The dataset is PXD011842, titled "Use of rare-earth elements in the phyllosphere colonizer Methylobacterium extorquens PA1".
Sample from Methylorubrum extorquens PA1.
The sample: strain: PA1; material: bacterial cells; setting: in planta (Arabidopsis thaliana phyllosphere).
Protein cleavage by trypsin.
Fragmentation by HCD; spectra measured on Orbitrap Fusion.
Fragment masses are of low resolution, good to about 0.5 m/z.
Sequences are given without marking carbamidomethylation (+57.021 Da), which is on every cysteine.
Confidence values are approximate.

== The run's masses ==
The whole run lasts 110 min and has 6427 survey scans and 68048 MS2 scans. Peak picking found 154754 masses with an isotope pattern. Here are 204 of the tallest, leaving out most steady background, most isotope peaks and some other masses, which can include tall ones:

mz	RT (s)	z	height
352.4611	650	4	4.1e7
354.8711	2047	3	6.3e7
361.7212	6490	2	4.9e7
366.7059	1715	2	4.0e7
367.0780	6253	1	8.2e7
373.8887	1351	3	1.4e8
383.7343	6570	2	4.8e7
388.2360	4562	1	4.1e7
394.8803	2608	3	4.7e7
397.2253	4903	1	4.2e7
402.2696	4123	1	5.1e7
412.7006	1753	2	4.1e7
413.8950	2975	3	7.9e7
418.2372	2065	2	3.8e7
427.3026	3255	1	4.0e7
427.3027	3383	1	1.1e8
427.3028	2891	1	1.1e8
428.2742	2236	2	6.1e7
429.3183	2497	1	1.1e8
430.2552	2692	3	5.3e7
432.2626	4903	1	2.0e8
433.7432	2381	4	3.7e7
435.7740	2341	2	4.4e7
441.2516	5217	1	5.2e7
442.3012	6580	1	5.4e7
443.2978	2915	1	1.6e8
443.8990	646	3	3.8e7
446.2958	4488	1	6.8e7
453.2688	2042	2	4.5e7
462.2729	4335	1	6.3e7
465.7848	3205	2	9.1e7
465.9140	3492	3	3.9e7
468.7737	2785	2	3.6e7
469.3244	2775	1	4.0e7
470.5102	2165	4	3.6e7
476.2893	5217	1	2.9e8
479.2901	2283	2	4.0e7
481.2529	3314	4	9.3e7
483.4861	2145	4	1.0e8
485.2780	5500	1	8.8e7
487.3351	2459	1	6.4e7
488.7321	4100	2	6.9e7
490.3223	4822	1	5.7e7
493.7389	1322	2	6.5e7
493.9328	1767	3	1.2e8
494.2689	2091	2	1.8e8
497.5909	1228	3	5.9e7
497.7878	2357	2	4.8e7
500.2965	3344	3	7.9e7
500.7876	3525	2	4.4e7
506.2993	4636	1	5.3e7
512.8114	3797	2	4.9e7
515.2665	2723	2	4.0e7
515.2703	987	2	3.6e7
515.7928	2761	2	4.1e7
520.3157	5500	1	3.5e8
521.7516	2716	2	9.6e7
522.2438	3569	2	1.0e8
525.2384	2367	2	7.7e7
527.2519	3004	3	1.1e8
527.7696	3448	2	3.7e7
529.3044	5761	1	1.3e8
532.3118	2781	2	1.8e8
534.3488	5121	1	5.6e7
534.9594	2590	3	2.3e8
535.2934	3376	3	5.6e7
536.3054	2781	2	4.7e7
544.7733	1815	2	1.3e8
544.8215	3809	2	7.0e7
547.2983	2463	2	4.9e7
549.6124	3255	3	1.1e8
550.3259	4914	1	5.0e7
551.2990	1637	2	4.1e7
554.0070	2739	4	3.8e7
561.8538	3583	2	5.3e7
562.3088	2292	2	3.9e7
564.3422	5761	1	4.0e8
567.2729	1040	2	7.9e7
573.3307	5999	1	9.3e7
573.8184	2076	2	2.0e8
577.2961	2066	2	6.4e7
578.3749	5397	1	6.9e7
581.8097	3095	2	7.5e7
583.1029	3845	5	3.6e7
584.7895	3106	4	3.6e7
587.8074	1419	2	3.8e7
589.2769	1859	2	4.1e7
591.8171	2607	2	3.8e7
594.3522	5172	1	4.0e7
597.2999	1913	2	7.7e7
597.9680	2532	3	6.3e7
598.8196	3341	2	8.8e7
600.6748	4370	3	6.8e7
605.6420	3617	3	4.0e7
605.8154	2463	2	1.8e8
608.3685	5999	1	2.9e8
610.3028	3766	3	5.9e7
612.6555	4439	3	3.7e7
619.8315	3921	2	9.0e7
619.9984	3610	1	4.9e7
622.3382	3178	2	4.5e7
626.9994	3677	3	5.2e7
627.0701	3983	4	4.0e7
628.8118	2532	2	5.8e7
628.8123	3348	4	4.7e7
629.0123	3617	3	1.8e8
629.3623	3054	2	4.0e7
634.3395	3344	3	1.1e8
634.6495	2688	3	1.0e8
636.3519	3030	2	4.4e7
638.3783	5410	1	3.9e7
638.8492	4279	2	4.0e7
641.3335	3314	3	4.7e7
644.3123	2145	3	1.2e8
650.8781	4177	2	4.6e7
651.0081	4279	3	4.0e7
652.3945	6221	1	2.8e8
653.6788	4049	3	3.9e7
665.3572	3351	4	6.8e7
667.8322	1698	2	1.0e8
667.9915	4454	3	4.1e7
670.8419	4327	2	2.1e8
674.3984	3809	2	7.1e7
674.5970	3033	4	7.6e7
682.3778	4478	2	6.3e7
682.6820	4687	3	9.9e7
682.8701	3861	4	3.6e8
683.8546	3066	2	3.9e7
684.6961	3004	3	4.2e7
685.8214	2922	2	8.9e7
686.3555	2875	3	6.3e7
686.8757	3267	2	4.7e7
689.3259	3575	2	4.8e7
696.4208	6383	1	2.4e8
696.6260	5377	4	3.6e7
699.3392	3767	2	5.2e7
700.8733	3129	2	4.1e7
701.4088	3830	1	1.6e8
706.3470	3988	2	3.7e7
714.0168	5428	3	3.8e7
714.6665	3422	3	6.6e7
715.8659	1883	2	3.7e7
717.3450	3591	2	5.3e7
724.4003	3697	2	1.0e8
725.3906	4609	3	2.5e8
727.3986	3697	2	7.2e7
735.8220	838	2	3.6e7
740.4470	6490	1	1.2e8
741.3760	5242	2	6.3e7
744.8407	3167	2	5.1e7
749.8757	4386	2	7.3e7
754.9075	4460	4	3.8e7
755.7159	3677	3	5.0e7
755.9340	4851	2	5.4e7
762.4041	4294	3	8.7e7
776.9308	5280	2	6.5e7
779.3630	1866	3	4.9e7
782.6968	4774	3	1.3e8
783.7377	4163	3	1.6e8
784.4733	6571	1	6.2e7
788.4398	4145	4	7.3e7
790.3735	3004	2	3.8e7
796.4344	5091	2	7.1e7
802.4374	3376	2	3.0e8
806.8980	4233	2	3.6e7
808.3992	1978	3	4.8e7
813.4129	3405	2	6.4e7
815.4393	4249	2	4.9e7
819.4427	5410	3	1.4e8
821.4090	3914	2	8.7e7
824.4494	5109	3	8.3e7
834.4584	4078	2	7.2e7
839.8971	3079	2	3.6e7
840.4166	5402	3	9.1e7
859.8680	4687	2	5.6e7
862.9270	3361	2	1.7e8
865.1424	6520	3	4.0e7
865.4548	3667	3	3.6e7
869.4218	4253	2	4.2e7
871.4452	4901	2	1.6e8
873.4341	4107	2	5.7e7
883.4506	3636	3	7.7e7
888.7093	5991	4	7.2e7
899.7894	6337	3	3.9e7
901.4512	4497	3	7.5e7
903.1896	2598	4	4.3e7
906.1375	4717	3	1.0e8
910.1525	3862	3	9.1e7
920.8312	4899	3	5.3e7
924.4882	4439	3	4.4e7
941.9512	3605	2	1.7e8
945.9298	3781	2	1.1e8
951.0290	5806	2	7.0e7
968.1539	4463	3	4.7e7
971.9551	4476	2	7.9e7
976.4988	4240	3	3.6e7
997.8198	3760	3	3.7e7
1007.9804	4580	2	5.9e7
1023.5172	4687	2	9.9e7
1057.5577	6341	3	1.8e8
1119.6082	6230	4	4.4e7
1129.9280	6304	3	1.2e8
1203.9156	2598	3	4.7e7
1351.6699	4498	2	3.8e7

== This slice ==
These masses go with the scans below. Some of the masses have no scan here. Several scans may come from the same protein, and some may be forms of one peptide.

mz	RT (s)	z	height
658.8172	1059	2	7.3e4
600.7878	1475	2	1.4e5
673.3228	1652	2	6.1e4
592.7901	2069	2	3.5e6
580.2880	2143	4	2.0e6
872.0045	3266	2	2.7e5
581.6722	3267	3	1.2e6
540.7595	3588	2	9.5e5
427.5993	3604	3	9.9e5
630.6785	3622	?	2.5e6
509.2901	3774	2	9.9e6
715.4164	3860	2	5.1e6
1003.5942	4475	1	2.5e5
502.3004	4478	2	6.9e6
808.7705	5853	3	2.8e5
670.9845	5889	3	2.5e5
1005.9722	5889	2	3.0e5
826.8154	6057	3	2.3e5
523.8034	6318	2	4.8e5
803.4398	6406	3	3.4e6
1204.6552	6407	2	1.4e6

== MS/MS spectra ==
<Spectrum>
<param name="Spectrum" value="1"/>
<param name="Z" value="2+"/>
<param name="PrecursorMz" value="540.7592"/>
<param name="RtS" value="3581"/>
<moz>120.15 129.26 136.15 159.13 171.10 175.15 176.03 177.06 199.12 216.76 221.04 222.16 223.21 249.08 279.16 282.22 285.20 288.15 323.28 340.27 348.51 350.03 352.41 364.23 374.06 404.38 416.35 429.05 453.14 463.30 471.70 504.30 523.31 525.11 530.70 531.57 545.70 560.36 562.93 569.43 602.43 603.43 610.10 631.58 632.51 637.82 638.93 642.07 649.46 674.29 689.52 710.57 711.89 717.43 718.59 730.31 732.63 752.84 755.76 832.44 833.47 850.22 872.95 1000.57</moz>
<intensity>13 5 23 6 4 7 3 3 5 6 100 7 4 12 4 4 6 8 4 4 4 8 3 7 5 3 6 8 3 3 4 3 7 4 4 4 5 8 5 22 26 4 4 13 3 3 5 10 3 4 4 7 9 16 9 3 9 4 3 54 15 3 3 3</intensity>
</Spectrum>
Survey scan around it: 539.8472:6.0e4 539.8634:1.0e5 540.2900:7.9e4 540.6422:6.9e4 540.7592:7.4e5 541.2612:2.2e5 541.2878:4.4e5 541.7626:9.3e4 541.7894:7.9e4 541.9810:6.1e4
Rank 1: TFDDWQLR
Reliability: high
Protein: Invasion associated locus B family protein (TK0001_5749, A0A2N9AYD7, Methylorubrum extorquens)
Peak annotations: 221.04: a2, 832.44: y6, 602.43: y4, 717.43: y5, 833.47: y6 iso1, 120.15: F immonium, 249.08: b2, 718.59: y5 iso1, 288.15: y2, 175.15: y1, 364.23: b3, 416.35: y3, 159.13: W immonium, 603.43: y4 iso1

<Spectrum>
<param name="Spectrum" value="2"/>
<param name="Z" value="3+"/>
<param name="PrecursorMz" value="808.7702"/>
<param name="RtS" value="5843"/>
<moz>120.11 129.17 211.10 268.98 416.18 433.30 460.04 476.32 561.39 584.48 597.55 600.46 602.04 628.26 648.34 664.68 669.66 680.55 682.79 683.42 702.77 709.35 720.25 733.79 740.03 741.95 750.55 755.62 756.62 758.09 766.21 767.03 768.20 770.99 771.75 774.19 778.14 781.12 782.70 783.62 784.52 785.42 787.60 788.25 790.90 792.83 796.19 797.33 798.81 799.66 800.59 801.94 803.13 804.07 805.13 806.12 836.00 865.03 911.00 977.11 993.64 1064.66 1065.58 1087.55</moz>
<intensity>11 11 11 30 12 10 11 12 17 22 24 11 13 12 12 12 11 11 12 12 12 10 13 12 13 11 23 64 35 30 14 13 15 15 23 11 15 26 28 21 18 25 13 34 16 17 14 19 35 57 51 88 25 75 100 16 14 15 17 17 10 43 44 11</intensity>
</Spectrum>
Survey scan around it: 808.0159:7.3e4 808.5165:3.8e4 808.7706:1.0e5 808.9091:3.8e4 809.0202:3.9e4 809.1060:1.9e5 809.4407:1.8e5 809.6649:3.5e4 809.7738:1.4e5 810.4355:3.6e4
Rank 1: NATFPGVIGEM(ox)VQPIVPAVLEAR
Reliability: low
Protein: Carbonic anhydrase (BK022_17445, A0A1S1NY64, Methylorubrum extorquens), if the peptide is right
Peak annotations: 755.62: y7, 1064.66: y10, 756.62: y7 iso1, 720.25: y13++, 120.11: F immonium

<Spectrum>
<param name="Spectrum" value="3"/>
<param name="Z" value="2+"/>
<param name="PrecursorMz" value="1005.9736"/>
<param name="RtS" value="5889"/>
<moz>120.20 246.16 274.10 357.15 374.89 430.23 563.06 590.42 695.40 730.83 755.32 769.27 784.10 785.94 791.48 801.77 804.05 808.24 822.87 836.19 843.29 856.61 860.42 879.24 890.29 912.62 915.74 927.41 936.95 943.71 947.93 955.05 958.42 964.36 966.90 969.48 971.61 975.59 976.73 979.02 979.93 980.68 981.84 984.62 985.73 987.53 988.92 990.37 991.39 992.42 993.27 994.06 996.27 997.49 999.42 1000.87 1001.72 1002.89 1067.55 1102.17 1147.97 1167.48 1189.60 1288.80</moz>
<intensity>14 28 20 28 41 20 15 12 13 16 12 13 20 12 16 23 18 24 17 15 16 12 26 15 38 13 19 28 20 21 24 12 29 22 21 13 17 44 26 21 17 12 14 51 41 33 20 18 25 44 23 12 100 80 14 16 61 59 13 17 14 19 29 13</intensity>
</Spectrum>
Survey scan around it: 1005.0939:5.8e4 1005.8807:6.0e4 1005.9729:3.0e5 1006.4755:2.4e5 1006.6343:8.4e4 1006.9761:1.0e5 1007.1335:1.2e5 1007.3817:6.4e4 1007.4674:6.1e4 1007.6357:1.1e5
Rank 1: CLTMGCVAEVVMDDGLIK
Reliability: fairly high
Protein: Invasion associated locus B family protein (TK0001_5749, A0A2N9AYD7, Methylorubrum extorquens)
Peak annotations: 374.89: b3, 890.29: y8, 1189.60: y11, 246.16: a2, 357.15: b3-H2O, 274.10: b2, 430.23: y4, 804.05: b7-H2O, 791.48: y7, 563.06: b5

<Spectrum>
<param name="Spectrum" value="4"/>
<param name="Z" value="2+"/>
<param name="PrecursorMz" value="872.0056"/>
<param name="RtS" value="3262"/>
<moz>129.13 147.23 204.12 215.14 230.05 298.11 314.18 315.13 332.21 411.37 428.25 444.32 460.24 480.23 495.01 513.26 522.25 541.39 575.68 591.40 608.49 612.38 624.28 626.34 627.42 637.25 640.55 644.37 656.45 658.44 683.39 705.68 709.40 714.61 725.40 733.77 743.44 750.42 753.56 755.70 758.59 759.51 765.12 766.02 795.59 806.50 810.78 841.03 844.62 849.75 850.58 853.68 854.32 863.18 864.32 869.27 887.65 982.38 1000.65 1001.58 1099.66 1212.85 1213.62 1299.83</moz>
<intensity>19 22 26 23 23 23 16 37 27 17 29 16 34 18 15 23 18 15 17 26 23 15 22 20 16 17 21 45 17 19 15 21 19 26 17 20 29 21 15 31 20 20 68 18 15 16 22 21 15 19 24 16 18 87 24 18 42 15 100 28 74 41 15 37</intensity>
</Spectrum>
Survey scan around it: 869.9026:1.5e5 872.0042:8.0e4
Rank 1: LTTQSLVIQDALKQGK
Reliability: high
Protein: Carbonic anhydrase (BK022_17445, A0A1S1NY64, Methylorubrum extorquens)
Peak annotations: 1000.65: y9, 863.18: parent-H2O++, 1099.66: y10, 765.12: y14++, 644.37: b6 or y6, 887.65: y8, 1212.85: y11, 1299.83: y12, 460.24: y4, 743.44: b7, 1001.58: y9 iso1, 332.21: y3, 714.61: y13++, 204.12: y2, 513.26: b5-H2O, 298.11: b3-H2O, 215.14: b2, 147.23: y1, 759.51: y7, 626.34: b6-H2O, 129.13: y1-H2O, 725.40: b7-H2O, 314.18: y3-H2O, 444.32: b4 or y8++

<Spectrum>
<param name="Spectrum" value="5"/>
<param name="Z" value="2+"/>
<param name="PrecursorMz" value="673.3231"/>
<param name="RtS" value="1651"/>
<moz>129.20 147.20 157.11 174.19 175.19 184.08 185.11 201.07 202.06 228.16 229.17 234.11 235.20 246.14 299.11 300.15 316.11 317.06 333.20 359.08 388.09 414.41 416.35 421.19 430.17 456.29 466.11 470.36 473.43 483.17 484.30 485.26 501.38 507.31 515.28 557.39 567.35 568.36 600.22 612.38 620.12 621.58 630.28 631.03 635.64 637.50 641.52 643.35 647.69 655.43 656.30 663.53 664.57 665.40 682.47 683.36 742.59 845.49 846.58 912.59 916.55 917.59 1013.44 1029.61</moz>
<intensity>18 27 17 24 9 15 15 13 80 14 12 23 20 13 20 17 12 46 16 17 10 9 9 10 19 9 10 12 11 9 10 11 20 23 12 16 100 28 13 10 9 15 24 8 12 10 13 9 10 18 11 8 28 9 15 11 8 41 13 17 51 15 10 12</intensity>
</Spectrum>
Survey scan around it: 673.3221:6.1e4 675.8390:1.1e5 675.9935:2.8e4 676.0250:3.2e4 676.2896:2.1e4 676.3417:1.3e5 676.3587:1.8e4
Rank 1: NSDLAYDPHVSK
Reliability: high
Protein: Oxidoreductase, FAD-binding subunit putative molybdopterin oxidoreductase, xanthine dehydrogenase family (TK0001_2970, A0A2N9AQK4, Methylorubrum extorquens)
Peak annotations: 567.35: y5, 202.06: b2, 916.55: y8, 317.06: b3, 845.49: y7, 664.57: parent-H2O++, 568.36: y5 iso1, 147.20: y1, 174.19: a2, 234.11: y2, 501.38: b5, 299.11: b3-H2O, 430.17: b4, 129.20: y1-H2O, 333.20: y3, 185.11: b2-NH3, 917.59: y8 iso1, 184.08: b2-H2O, 682.47: y6, 846.58: y7 iso1, 1029.61: y9, 515.28: y9++, 470.36: y4, 1013.44: b9, 484.30: b5-NH3, 483.17: b5-H2O

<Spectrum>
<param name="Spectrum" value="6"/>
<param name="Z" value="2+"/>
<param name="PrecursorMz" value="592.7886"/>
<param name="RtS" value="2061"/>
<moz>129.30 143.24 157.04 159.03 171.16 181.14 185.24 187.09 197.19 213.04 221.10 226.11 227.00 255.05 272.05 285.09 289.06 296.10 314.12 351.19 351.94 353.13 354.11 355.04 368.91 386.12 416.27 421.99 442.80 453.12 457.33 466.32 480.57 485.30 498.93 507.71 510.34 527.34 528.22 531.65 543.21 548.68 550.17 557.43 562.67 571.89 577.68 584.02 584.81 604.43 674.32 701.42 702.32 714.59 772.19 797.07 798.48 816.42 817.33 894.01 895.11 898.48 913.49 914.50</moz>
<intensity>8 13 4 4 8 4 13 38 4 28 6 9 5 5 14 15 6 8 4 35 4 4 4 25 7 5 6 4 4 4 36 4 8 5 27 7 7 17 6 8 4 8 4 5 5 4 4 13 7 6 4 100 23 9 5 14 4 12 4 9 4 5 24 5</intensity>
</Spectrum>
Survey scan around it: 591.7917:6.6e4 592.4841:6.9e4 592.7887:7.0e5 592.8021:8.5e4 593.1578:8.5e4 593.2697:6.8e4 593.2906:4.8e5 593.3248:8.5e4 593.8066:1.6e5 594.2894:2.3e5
Rank 1: LGTPDPSMNPR
Reliability: high
Protein: Probable transcriptional regulatory protein Mchl_0946 (Mchl_0946, B7L273, Methylorubrum extorquens)
Peak annotations: 701.42: y6, 457.33: y8++, 351.19: y6++ or b4-H2O, 498.93: y9-H2O++, 913.49: y8 or b9, 702.32: y6 iso1, 527.34: y10-H2O++, 272.05: y2 or b3, 143.24: a2, 584.02: parent-H2O++, 816.42: y7, 171.16: b2, 604.43: y5, 386.12: y3, 798.48: y7-H2O, 817.33: y7 iso1, 466.32: b5-H2O

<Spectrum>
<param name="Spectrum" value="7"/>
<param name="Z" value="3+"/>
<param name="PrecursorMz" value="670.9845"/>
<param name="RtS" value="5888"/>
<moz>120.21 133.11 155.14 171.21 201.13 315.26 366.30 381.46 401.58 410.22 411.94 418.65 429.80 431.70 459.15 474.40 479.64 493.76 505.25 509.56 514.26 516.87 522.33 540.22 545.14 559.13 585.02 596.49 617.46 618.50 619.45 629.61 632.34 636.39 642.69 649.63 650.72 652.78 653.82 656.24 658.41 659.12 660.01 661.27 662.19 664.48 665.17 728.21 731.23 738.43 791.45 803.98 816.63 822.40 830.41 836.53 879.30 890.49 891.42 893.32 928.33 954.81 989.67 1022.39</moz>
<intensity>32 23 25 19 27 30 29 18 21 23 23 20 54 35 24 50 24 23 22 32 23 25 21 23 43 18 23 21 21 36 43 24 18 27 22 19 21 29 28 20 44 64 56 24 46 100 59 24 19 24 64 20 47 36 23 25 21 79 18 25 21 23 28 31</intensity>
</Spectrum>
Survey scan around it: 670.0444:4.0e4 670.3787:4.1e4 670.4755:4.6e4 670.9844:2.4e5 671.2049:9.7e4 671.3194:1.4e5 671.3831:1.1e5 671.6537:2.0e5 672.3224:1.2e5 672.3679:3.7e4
Rank 1: CLTMGCVAEVVMDDGLIK
Reliability: fairly high
Protein: Invasion associated locus B family protein (TK0001_5749, A0A2N9AYD7, Methylorubrum extorquens)
Peak annotations: 890.49: y8, 791.45: y7, 665.17: parent-H2O+++, 545.14: y5, 822.40: b7, 1022.39: b9, 989.67: y9, 893.32: b8, 133.11: a1, 891.42: y8 iso1

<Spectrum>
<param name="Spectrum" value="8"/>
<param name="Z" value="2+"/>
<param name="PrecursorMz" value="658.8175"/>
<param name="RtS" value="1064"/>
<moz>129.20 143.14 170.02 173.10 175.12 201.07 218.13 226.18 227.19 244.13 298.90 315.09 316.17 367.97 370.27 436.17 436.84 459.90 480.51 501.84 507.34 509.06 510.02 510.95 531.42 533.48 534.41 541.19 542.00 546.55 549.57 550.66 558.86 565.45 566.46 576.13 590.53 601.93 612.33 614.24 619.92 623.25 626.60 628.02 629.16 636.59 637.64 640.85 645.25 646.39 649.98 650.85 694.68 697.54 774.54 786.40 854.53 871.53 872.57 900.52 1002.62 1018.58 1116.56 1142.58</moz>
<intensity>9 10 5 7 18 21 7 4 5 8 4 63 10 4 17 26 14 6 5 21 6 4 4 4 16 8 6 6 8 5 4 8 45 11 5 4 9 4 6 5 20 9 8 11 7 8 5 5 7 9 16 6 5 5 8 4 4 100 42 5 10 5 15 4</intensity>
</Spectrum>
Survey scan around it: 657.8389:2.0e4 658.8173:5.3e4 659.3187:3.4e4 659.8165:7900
Rank 1: AENMPKDNIER
Reliability: high
Protein: Probable transcriptional regulatory protein Mchl_0946 (Mchl_0946, B7L273, Methylorubrum extorquens)
Peak annotations: 871.53: y7, 315.09: b3, 558.86: y9++, 872.57: y7 iso1, 436.17: y7++, 501.84: y8++, 201.07: b2, 175.12: y1, 649.98: parent-H2O++, 531.42: y4, 1116.56: y9, 1002.62: y8, 646.39: y5, 623.25: y10++, 774.54: y6, 173.10: a2, 900.52: b8, 786.40: b7, 1142.58: b10, 854.53: y7-NH3

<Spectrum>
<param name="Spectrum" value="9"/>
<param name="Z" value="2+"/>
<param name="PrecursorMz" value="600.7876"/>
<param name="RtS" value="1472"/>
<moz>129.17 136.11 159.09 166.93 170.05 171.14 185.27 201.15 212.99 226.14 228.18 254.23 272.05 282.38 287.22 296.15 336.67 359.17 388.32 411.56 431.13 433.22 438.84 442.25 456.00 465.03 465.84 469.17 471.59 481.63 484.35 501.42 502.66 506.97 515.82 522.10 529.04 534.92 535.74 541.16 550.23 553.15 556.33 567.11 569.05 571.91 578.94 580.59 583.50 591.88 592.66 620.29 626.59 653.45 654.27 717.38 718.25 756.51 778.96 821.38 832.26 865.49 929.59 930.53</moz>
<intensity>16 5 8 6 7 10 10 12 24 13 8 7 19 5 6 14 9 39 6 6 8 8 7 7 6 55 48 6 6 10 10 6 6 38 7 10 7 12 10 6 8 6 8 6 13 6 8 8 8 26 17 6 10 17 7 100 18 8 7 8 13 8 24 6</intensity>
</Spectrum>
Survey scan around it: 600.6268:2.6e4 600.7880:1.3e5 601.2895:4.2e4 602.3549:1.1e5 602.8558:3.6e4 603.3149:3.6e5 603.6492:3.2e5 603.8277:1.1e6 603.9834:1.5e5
Compared with scan 6, the neutral mass is about 16.00 Da heavier. The peaks in common include that scan's b2. Shifted by that mass, divided by the ion's charge: that scan's y5 to 620.29, y6 to 717.38, y7 to 832.26, y8++ to 465.03.
Rank 1: LGTPDPSM(ox)NPR
Reliability: high
Protein: Probable transcriptional regulatory protein Mchl_0946 (Mchl_0946, B7L273, Methylorubrum extorquens)
Peak annotations: 717.38: y6, 465.03: y8++, 359.17: y6++, 506.97: y9-H2O++, 591.88: parent-H2O++, 929.59: y8 or b9, 272.05: b3 or y2, 718.25: y6 iso1, 832.26: y7, 484.35: b5, 171.14: b2, 515.82: y9++, 620.29: y5

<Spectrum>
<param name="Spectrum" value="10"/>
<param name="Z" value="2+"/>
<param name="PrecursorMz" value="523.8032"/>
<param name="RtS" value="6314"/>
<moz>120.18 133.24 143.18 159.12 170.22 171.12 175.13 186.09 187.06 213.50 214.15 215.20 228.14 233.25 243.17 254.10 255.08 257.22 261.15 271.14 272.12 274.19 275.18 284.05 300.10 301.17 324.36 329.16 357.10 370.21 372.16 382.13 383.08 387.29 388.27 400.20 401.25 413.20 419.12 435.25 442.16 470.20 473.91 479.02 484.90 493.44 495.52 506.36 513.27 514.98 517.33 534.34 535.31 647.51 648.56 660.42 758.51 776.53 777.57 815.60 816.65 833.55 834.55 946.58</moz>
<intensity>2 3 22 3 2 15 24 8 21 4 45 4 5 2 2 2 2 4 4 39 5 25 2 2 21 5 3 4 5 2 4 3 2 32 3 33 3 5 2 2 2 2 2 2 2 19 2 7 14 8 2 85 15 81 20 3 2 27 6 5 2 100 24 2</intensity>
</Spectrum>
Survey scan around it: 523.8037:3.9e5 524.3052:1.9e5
Rank 1: (carb)-GLGELFIVR
Reliability: fairly high
Protein: Carbonic anhydrase (BK022_17445, A0A1S1NY64, Methylorubrum extorquens)
Peak annotations: 833.55: y7, 534.34: y4, 647.51: y5, 214.15: b2, 271.14: b3, 400.20: b4, 387.29: y3, 776.53: y6, 274.19: y2, 175.13: y1, 834.55: y7 iso1, 648.56: y5 iso1, 535.31: y4 iso1, 513.27: b5, 514.98: parent-H2O++, 186.09: a2, 777.57: y6 iso1, 257.22: y2-NH3, 372.16: a4, 388.27: y3 iso1, 401.25: b4 iso1, 660.42: b6, 382.13: b4-H2O, 324.36: y5++, 946.58: y8, 370.21: y3-NH3, 473.91: y8++, 517.33: y4-NH3, 243.17: a3, 120.18: F immonium, 758.51: y6-H2O

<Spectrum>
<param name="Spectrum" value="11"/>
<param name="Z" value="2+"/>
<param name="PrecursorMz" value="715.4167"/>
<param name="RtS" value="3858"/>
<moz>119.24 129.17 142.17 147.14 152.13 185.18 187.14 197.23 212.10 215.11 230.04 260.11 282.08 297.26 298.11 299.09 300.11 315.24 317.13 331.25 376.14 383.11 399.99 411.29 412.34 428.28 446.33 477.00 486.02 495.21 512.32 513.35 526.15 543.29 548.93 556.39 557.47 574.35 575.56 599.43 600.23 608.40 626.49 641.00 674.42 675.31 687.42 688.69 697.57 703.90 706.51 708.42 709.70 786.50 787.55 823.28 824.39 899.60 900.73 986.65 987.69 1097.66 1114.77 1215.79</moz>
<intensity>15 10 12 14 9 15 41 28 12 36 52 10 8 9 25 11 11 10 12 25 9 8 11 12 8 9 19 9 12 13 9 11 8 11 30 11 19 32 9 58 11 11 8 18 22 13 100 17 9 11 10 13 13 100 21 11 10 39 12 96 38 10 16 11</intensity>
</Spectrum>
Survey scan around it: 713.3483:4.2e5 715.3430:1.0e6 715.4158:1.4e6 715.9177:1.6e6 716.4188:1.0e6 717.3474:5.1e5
Against scan 4, the neutral mass is about 313.18 Da lighter. Shared peaks include scan 4's b2 and y1. Moved by the same mass: scan 4's y7 to 446.33 (y4 here), y8 to 574.35 (y5 here), y9 to 687.42 (y6 here), y10 to 786.50 (y7 here), y11 to 899.60 (y8 here).
Rank 1: LTTQSLVIQDALK
Reliability: high
Protein: Carbonic anhydrase (BK022_17445, A0A1S1NY64, Methylorubrum extorquens)
Peak annotations: 786.50: y7, 687.42: y6, 986.65: y9, 599.43: y11-H2O++, 187.14: a2, 899.60: y8, 987.69: y9 iso1, 215.11: b2, 574.35: y5, 548.93: y10-H2O++, 197.23: b2-H2O, 298.11: b3-H2O, 331.25: y3, 787.55: y7 iso1, 446.33: y4, 1114.77: y10, 147.14: y1, 900.73: y8 iso1, 513.35: b5-H2O, 1215.79: y11, 608.40: y11++, 260.11: y2, 129.17: y1-H2O, 706.51: parent-H2O++, 1097.66: y10-NH3, 428.28: y4-H2O

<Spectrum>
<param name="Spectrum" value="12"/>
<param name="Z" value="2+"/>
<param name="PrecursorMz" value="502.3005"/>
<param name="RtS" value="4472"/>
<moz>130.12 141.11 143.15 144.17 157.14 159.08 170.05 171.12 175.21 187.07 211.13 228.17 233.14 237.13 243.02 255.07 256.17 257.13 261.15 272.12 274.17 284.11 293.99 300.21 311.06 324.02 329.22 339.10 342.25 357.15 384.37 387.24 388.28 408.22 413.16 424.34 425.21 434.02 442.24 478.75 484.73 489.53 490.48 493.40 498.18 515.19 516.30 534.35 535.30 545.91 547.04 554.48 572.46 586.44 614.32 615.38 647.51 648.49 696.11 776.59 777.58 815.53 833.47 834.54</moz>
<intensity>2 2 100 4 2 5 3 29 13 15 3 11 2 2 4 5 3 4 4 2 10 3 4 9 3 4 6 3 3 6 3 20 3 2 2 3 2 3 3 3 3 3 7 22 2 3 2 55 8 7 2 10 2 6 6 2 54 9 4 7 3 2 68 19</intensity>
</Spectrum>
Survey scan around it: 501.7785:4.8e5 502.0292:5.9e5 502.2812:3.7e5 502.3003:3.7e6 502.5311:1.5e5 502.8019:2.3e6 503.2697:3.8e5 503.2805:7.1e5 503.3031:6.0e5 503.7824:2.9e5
Relative to scan 10, the neutral mass is about 43.01 Da lighter. The peaks in common include scan 10's y1, y2, y3, y4, y5, y6 and y7. Shifted by that mass: scan 10's b2 to 171.12, b3 to 228.17, b4 to 357.15.
Rank 1: GLGELFIVR
Reliability: high
Protein: Carbonic anhydrase (BK022_17445, A0A1S1NY64, Methylorubrum extorquens)
Peak annotations: 143.15: a2, 833.47: y7, 534.35: y4, 647.51: y5, 171.12: b2, 493.40: parent-H2O++, 387.24: y3, 834.54: y7 iso1, 175.21: y1, 228.17: b3, 274.17: y2, 648.49: y5 iso1, 535.30: y4 iso1, 776.59: y6, 329.22: a4, 357.15: b4, 257.13: y2-NH3, 442.24: a5, 339.10: b4-H2O, 777.58: y6 iso1, 388.28: y3 iso1, 815.53: y7-H2O, 157.14: y1-H2O

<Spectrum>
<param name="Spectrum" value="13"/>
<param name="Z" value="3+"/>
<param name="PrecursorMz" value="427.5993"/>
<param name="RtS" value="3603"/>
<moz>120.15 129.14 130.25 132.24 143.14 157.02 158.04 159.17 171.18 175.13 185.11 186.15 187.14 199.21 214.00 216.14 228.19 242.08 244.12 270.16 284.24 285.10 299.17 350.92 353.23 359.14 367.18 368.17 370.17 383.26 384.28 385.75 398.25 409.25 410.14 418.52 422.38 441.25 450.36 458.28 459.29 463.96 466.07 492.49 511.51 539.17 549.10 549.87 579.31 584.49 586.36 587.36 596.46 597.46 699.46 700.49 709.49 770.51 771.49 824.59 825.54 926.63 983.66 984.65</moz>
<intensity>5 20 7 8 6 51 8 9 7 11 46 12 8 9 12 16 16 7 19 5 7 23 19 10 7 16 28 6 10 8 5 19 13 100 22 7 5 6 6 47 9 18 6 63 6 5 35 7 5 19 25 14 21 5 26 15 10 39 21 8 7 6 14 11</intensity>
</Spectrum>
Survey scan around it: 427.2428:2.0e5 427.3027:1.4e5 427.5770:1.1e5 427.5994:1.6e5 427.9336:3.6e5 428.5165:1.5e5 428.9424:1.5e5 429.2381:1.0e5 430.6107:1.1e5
Rank 1: IALGGVALKPWR
Reliability: high
Protein: Oxidoreductase, FAD-binding subunit putative molybdopterin oxidoreductase, xanthine dehydrogenase family (TK0001_2970, A0A2N9AQK4, Methylorubrum extorquens)
Peak annotations: 492.49: y9++, 157.02: a2 or y1-H2O, 458.28: y3, 185.11: b2, 770.51: y6, 549.10: y10++, 699.46: y5, 586.36: y4, 771.49: y6 iso1, 385.75: y6++, 584.49: y11++, 463.96: y8++, 700.49: y5 iso1, 983.66: y9, 175.13: y1, 984.65: y9 iso1, 159.17: W immonium, 459.29: y3 iso1, 441.25: y3-NH3, 926.63: y8, 270.16: a3

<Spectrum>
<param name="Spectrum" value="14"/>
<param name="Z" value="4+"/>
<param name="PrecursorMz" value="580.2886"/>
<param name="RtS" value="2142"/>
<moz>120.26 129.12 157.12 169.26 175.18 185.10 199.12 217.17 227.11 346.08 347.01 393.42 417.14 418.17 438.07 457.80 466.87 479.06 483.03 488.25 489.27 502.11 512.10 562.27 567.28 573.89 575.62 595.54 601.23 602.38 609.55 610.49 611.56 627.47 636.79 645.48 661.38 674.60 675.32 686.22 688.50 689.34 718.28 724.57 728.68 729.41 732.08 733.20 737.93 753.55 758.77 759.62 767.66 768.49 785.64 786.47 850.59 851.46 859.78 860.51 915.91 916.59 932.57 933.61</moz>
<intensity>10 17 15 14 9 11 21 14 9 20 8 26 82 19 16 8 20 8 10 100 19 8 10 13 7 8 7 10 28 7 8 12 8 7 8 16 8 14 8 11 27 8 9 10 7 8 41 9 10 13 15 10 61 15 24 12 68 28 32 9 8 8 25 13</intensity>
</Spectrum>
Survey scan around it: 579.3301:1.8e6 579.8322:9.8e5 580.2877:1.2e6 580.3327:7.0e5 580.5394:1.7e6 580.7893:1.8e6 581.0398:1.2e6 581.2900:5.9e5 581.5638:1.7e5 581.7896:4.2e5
Rank 1: LMKEGNENFRNEAPSLAANGR
Reliability: high
Protein: Carbonic anhydrase (BK022_17445, A0A1S1NY64, Methylorubrum extorquens)
Peak annotations: 488.25: y5, 417.14: y4, 850.59: b15-H2O++, 767.66: b13++, 732.08: b12++, 859.78: b15++, 601.23: y6, 688.50: y7, 346.08: y3, 418.17: y4 iso1, 489.27: y5 iso1, 157.12: y1-H2O, 217.17: a2, 610.49: b10++, 512.10: b13+++, 227.11: b2-H2O, 175.18: y1, 915.91: b16++, 689.34: y7 iso1, 502.11: b4, 602.38: y6 iso1

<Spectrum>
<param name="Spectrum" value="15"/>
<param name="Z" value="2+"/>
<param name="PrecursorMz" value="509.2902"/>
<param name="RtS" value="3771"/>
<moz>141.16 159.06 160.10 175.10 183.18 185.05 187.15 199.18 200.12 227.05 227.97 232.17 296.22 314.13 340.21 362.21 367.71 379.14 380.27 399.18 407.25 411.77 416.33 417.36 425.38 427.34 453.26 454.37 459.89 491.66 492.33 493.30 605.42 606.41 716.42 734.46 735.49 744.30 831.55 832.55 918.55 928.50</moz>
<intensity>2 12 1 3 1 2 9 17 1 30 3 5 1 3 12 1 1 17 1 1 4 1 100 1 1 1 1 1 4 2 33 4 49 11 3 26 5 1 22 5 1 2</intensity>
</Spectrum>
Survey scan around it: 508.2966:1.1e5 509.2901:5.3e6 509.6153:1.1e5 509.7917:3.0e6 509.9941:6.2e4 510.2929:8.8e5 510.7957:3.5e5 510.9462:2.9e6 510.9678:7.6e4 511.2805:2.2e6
Rank 1: VSPEILFGR
Reliability: high
Protein: Carbonic anhydrase (BK022_17445, A0A1S1NY64, Methylorubrum extorquens)
Peak annotations: 416.33: y7++, 605.42: y5, 492.33: y4, 734.46: y6, 831.55: y7, 379.14: y3, 159.06: a2, 606.41: y5 iso1, 187.15: b2, 232.17: y2, 832.55: y7 iso1, 735.49: y6 iso1, 459.89: y8++, 407.25: y7-H2O++, 493.30: y4 iso1, 716.42: y6-H2O, 175.10: y1, 380.27: y3 iso1

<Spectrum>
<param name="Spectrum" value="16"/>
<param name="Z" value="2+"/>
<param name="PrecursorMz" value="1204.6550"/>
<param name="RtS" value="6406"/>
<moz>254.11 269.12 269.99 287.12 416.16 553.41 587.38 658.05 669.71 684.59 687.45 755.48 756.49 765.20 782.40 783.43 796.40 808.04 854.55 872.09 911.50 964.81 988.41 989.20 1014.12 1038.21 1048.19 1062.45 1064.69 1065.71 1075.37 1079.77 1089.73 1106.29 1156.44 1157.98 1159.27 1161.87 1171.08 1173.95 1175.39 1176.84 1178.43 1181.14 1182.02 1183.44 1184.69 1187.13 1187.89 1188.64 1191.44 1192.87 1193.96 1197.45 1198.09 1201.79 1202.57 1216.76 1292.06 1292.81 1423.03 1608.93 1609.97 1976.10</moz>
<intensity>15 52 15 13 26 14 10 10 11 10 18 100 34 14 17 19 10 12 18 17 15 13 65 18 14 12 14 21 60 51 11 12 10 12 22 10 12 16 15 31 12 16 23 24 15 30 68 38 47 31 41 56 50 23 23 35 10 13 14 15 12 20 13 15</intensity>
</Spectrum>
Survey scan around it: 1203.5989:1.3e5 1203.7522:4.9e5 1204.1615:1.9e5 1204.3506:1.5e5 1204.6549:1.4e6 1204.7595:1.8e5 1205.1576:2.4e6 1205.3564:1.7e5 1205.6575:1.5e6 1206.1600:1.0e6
Rank 1: NATFPGVIGEMVQPIVPAVLEAR
Reliability: high
Protein: Carbonic anhydrase (BK022_17445, A0A1S1NY64, Methylorubrum extorquens)
Peak annotations: 755.48: y7, 988.41: y19++, 1064.69: y10, 1192.87: y11, 269.12: b3-H2O, 1065.71: y10 iso1, 1193.96: y11 iso1, 756.49: y7 iso1, 416.16: b4-H2O, 1608.93: y15, 783.43: b8-NH3, 854.55: y8, 687.45: b7, 782.40: b8-H2O, 1292.06: y12, 1609.97: y15 iso1, 1216.76: b12, 287.12: b3, 1423.03: y13, 587.38: y5

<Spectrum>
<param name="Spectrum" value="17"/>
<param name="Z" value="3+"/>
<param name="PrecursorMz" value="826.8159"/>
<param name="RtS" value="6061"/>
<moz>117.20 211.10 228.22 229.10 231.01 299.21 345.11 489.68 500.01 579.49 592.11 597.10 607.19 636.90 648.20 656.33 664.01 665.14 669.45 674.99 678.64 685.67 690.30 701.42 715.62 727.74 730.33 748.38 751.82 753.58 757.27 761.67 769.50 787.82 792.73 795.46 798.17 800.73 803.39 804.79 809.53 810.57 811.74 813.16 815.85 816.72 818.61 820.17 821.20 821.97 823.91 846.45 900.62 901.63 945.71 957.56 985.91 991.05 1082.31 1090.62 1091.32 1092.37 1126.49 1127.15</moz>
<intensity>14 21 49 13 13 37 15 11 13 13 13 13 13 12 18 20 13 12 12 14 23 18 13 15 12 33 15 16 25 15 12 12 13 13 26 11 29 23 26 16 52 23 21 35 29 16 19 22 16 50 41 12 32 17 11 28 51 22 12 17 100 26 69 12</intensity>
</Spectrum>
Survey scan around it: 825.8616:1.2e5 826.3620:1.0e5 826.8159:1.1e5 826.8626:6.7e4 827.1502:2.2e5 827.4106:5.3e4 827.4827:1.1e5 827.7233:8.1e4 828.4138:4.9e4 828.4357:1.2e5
Rank 1: VQAPLGILLTSGLGLKIDQTDIGR
Reliability: fairly high
Protein: Invasion associated locus B family protein (TK0001_5749, A0A2N9AYD7, Methylorubrum extorquens)
Peak annotations: 1126.49: y22++, 985.91: y19++, 228.22: b2, 299.21: b3, 727.74: y21+++, 900.62: y17++, 792.73: b8, 211.10: b2-NH3, 1090.62: y21++, 345.11: y3 or y6++, 787.82: y15++

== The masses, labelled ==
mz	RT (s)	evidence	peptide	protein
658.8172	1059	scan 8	AENMPKDNIER	Mchl_0946
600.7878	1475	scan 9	LGTPDPSM(ox)NPR	Mchl_0946
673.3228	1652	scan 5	NSDLAYDPHVSK	Oxidoreductase, FAD-binding subunit putative molybdopterin oxidoreductase, xanthine dehydrogenase family (A0A2N9AQK4)
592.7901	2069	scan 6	LGTPDPSMNPR	Mchl_0946
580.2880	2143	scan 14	LMKEGNENFRNEAPSLAANGR	Carbonic anhydrase (A0A1S1NY64)
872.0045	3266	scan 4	LTTQSLVIQDALKQGK	Carbonic anhydrase (A0A1S1NY64)
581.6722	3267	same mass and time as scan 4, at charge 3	LTTQSLVIQDALKQGK	Carbonic anhydrase (A0A1S1NY64)
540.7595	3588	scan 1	TFDDWQLR	Invasion associated locus B family protein (A0A2N9AYD7)
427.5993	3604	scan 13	IALGGVALKPWR	Oxidoreductase, FAD-binding subunit putative molybdopterin oxidoreductase, xanthine dehydrogenase family (A0A2N9AQK4)
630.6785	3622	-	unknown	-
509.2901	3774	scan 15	VSPEILFGR	Carbonic anhydrase (A0A1S1NY64)
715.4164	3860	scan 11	LTTQSLVIQDALK	Carbonic anhydrase (A0A1S1NY64)
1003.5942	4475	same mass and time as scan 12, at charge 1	GLGELFIVR	Carbonic anhydrase (A0A1S1NY64)
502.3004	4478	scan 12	GLGELFIVR	Carbonic anhydrase (A0A1S1NY64)
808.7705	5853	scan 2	NATFPGVIGEM(ox)VQPIVPAVLEAR (uncertain)	Carbonic anhydrase (A0A1S1NY64), if the peptide is right
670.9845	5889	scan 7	CLTMGCVAEVVMDDGLIK	Invasion associated locus B family protein (A0A2N9AYD7)
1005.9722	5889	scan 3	CLTMGCVAEVVMDDGLIK	Invasion associated locus B family protein (A0A2N9AYD7)
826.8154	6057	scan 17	VQAPLGILLTSGLGLKIDQTDIGR	Invasion associated locus B family protein (A0A2N9AYD7)
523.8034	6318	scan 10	(carb)-GLGELFIVR	Carbonic anhydrase (A0A1S1NY64)
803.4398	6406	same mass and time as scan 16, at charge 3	NATFPGVIGEMVQPIVPAVLEAR	Carbonic anhydrase (A0A1S1NY64)
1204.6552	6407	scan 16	NATFPGVIGEMVQPIVPAVLEAR	Carbonic anhydrase (A0A1S1NY64)

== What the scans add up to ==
- Scans 1, 3, 7 and 17: 3 peptides of Invasion associated locus B family protein (TK0001_5749, A0A2N9AYD7, Methylorubrum extorquens). These scans cover residues 45-52, 97-120 and 126-143 of its 180 residues.
- Scans 4, 10, 11, 12, 14, 15 and 16: 6 peptides of Carbonic anhydrase (BK022_17445, A0A1S1NY64, Methylorubrum extorquens). These scans cover residues 58-78, 102-119, 166-188 and 210-225 of its 246 residues. Scan 2 may belong here too.
- Scans 5 and 13: 2 peptides of Oxidoreductase, FAD-binding subunit putative molybdopterin oxidoreductase, xanthine dehydrogenase family (TK0001_2970, A0A2N9AQK4, Methylorubrum extorquens). These scans cover residues 75-86 and 262-273 of its 349 residues.
- Scans 6, 8 and 9: 2 peptides of Probable transcriptional regulatory protein Mchl_0946 (Mchl_0946, B7L273, Methylorubrum extorquens). These scans cover residues 38-48 and 58-68 of its 248 residues.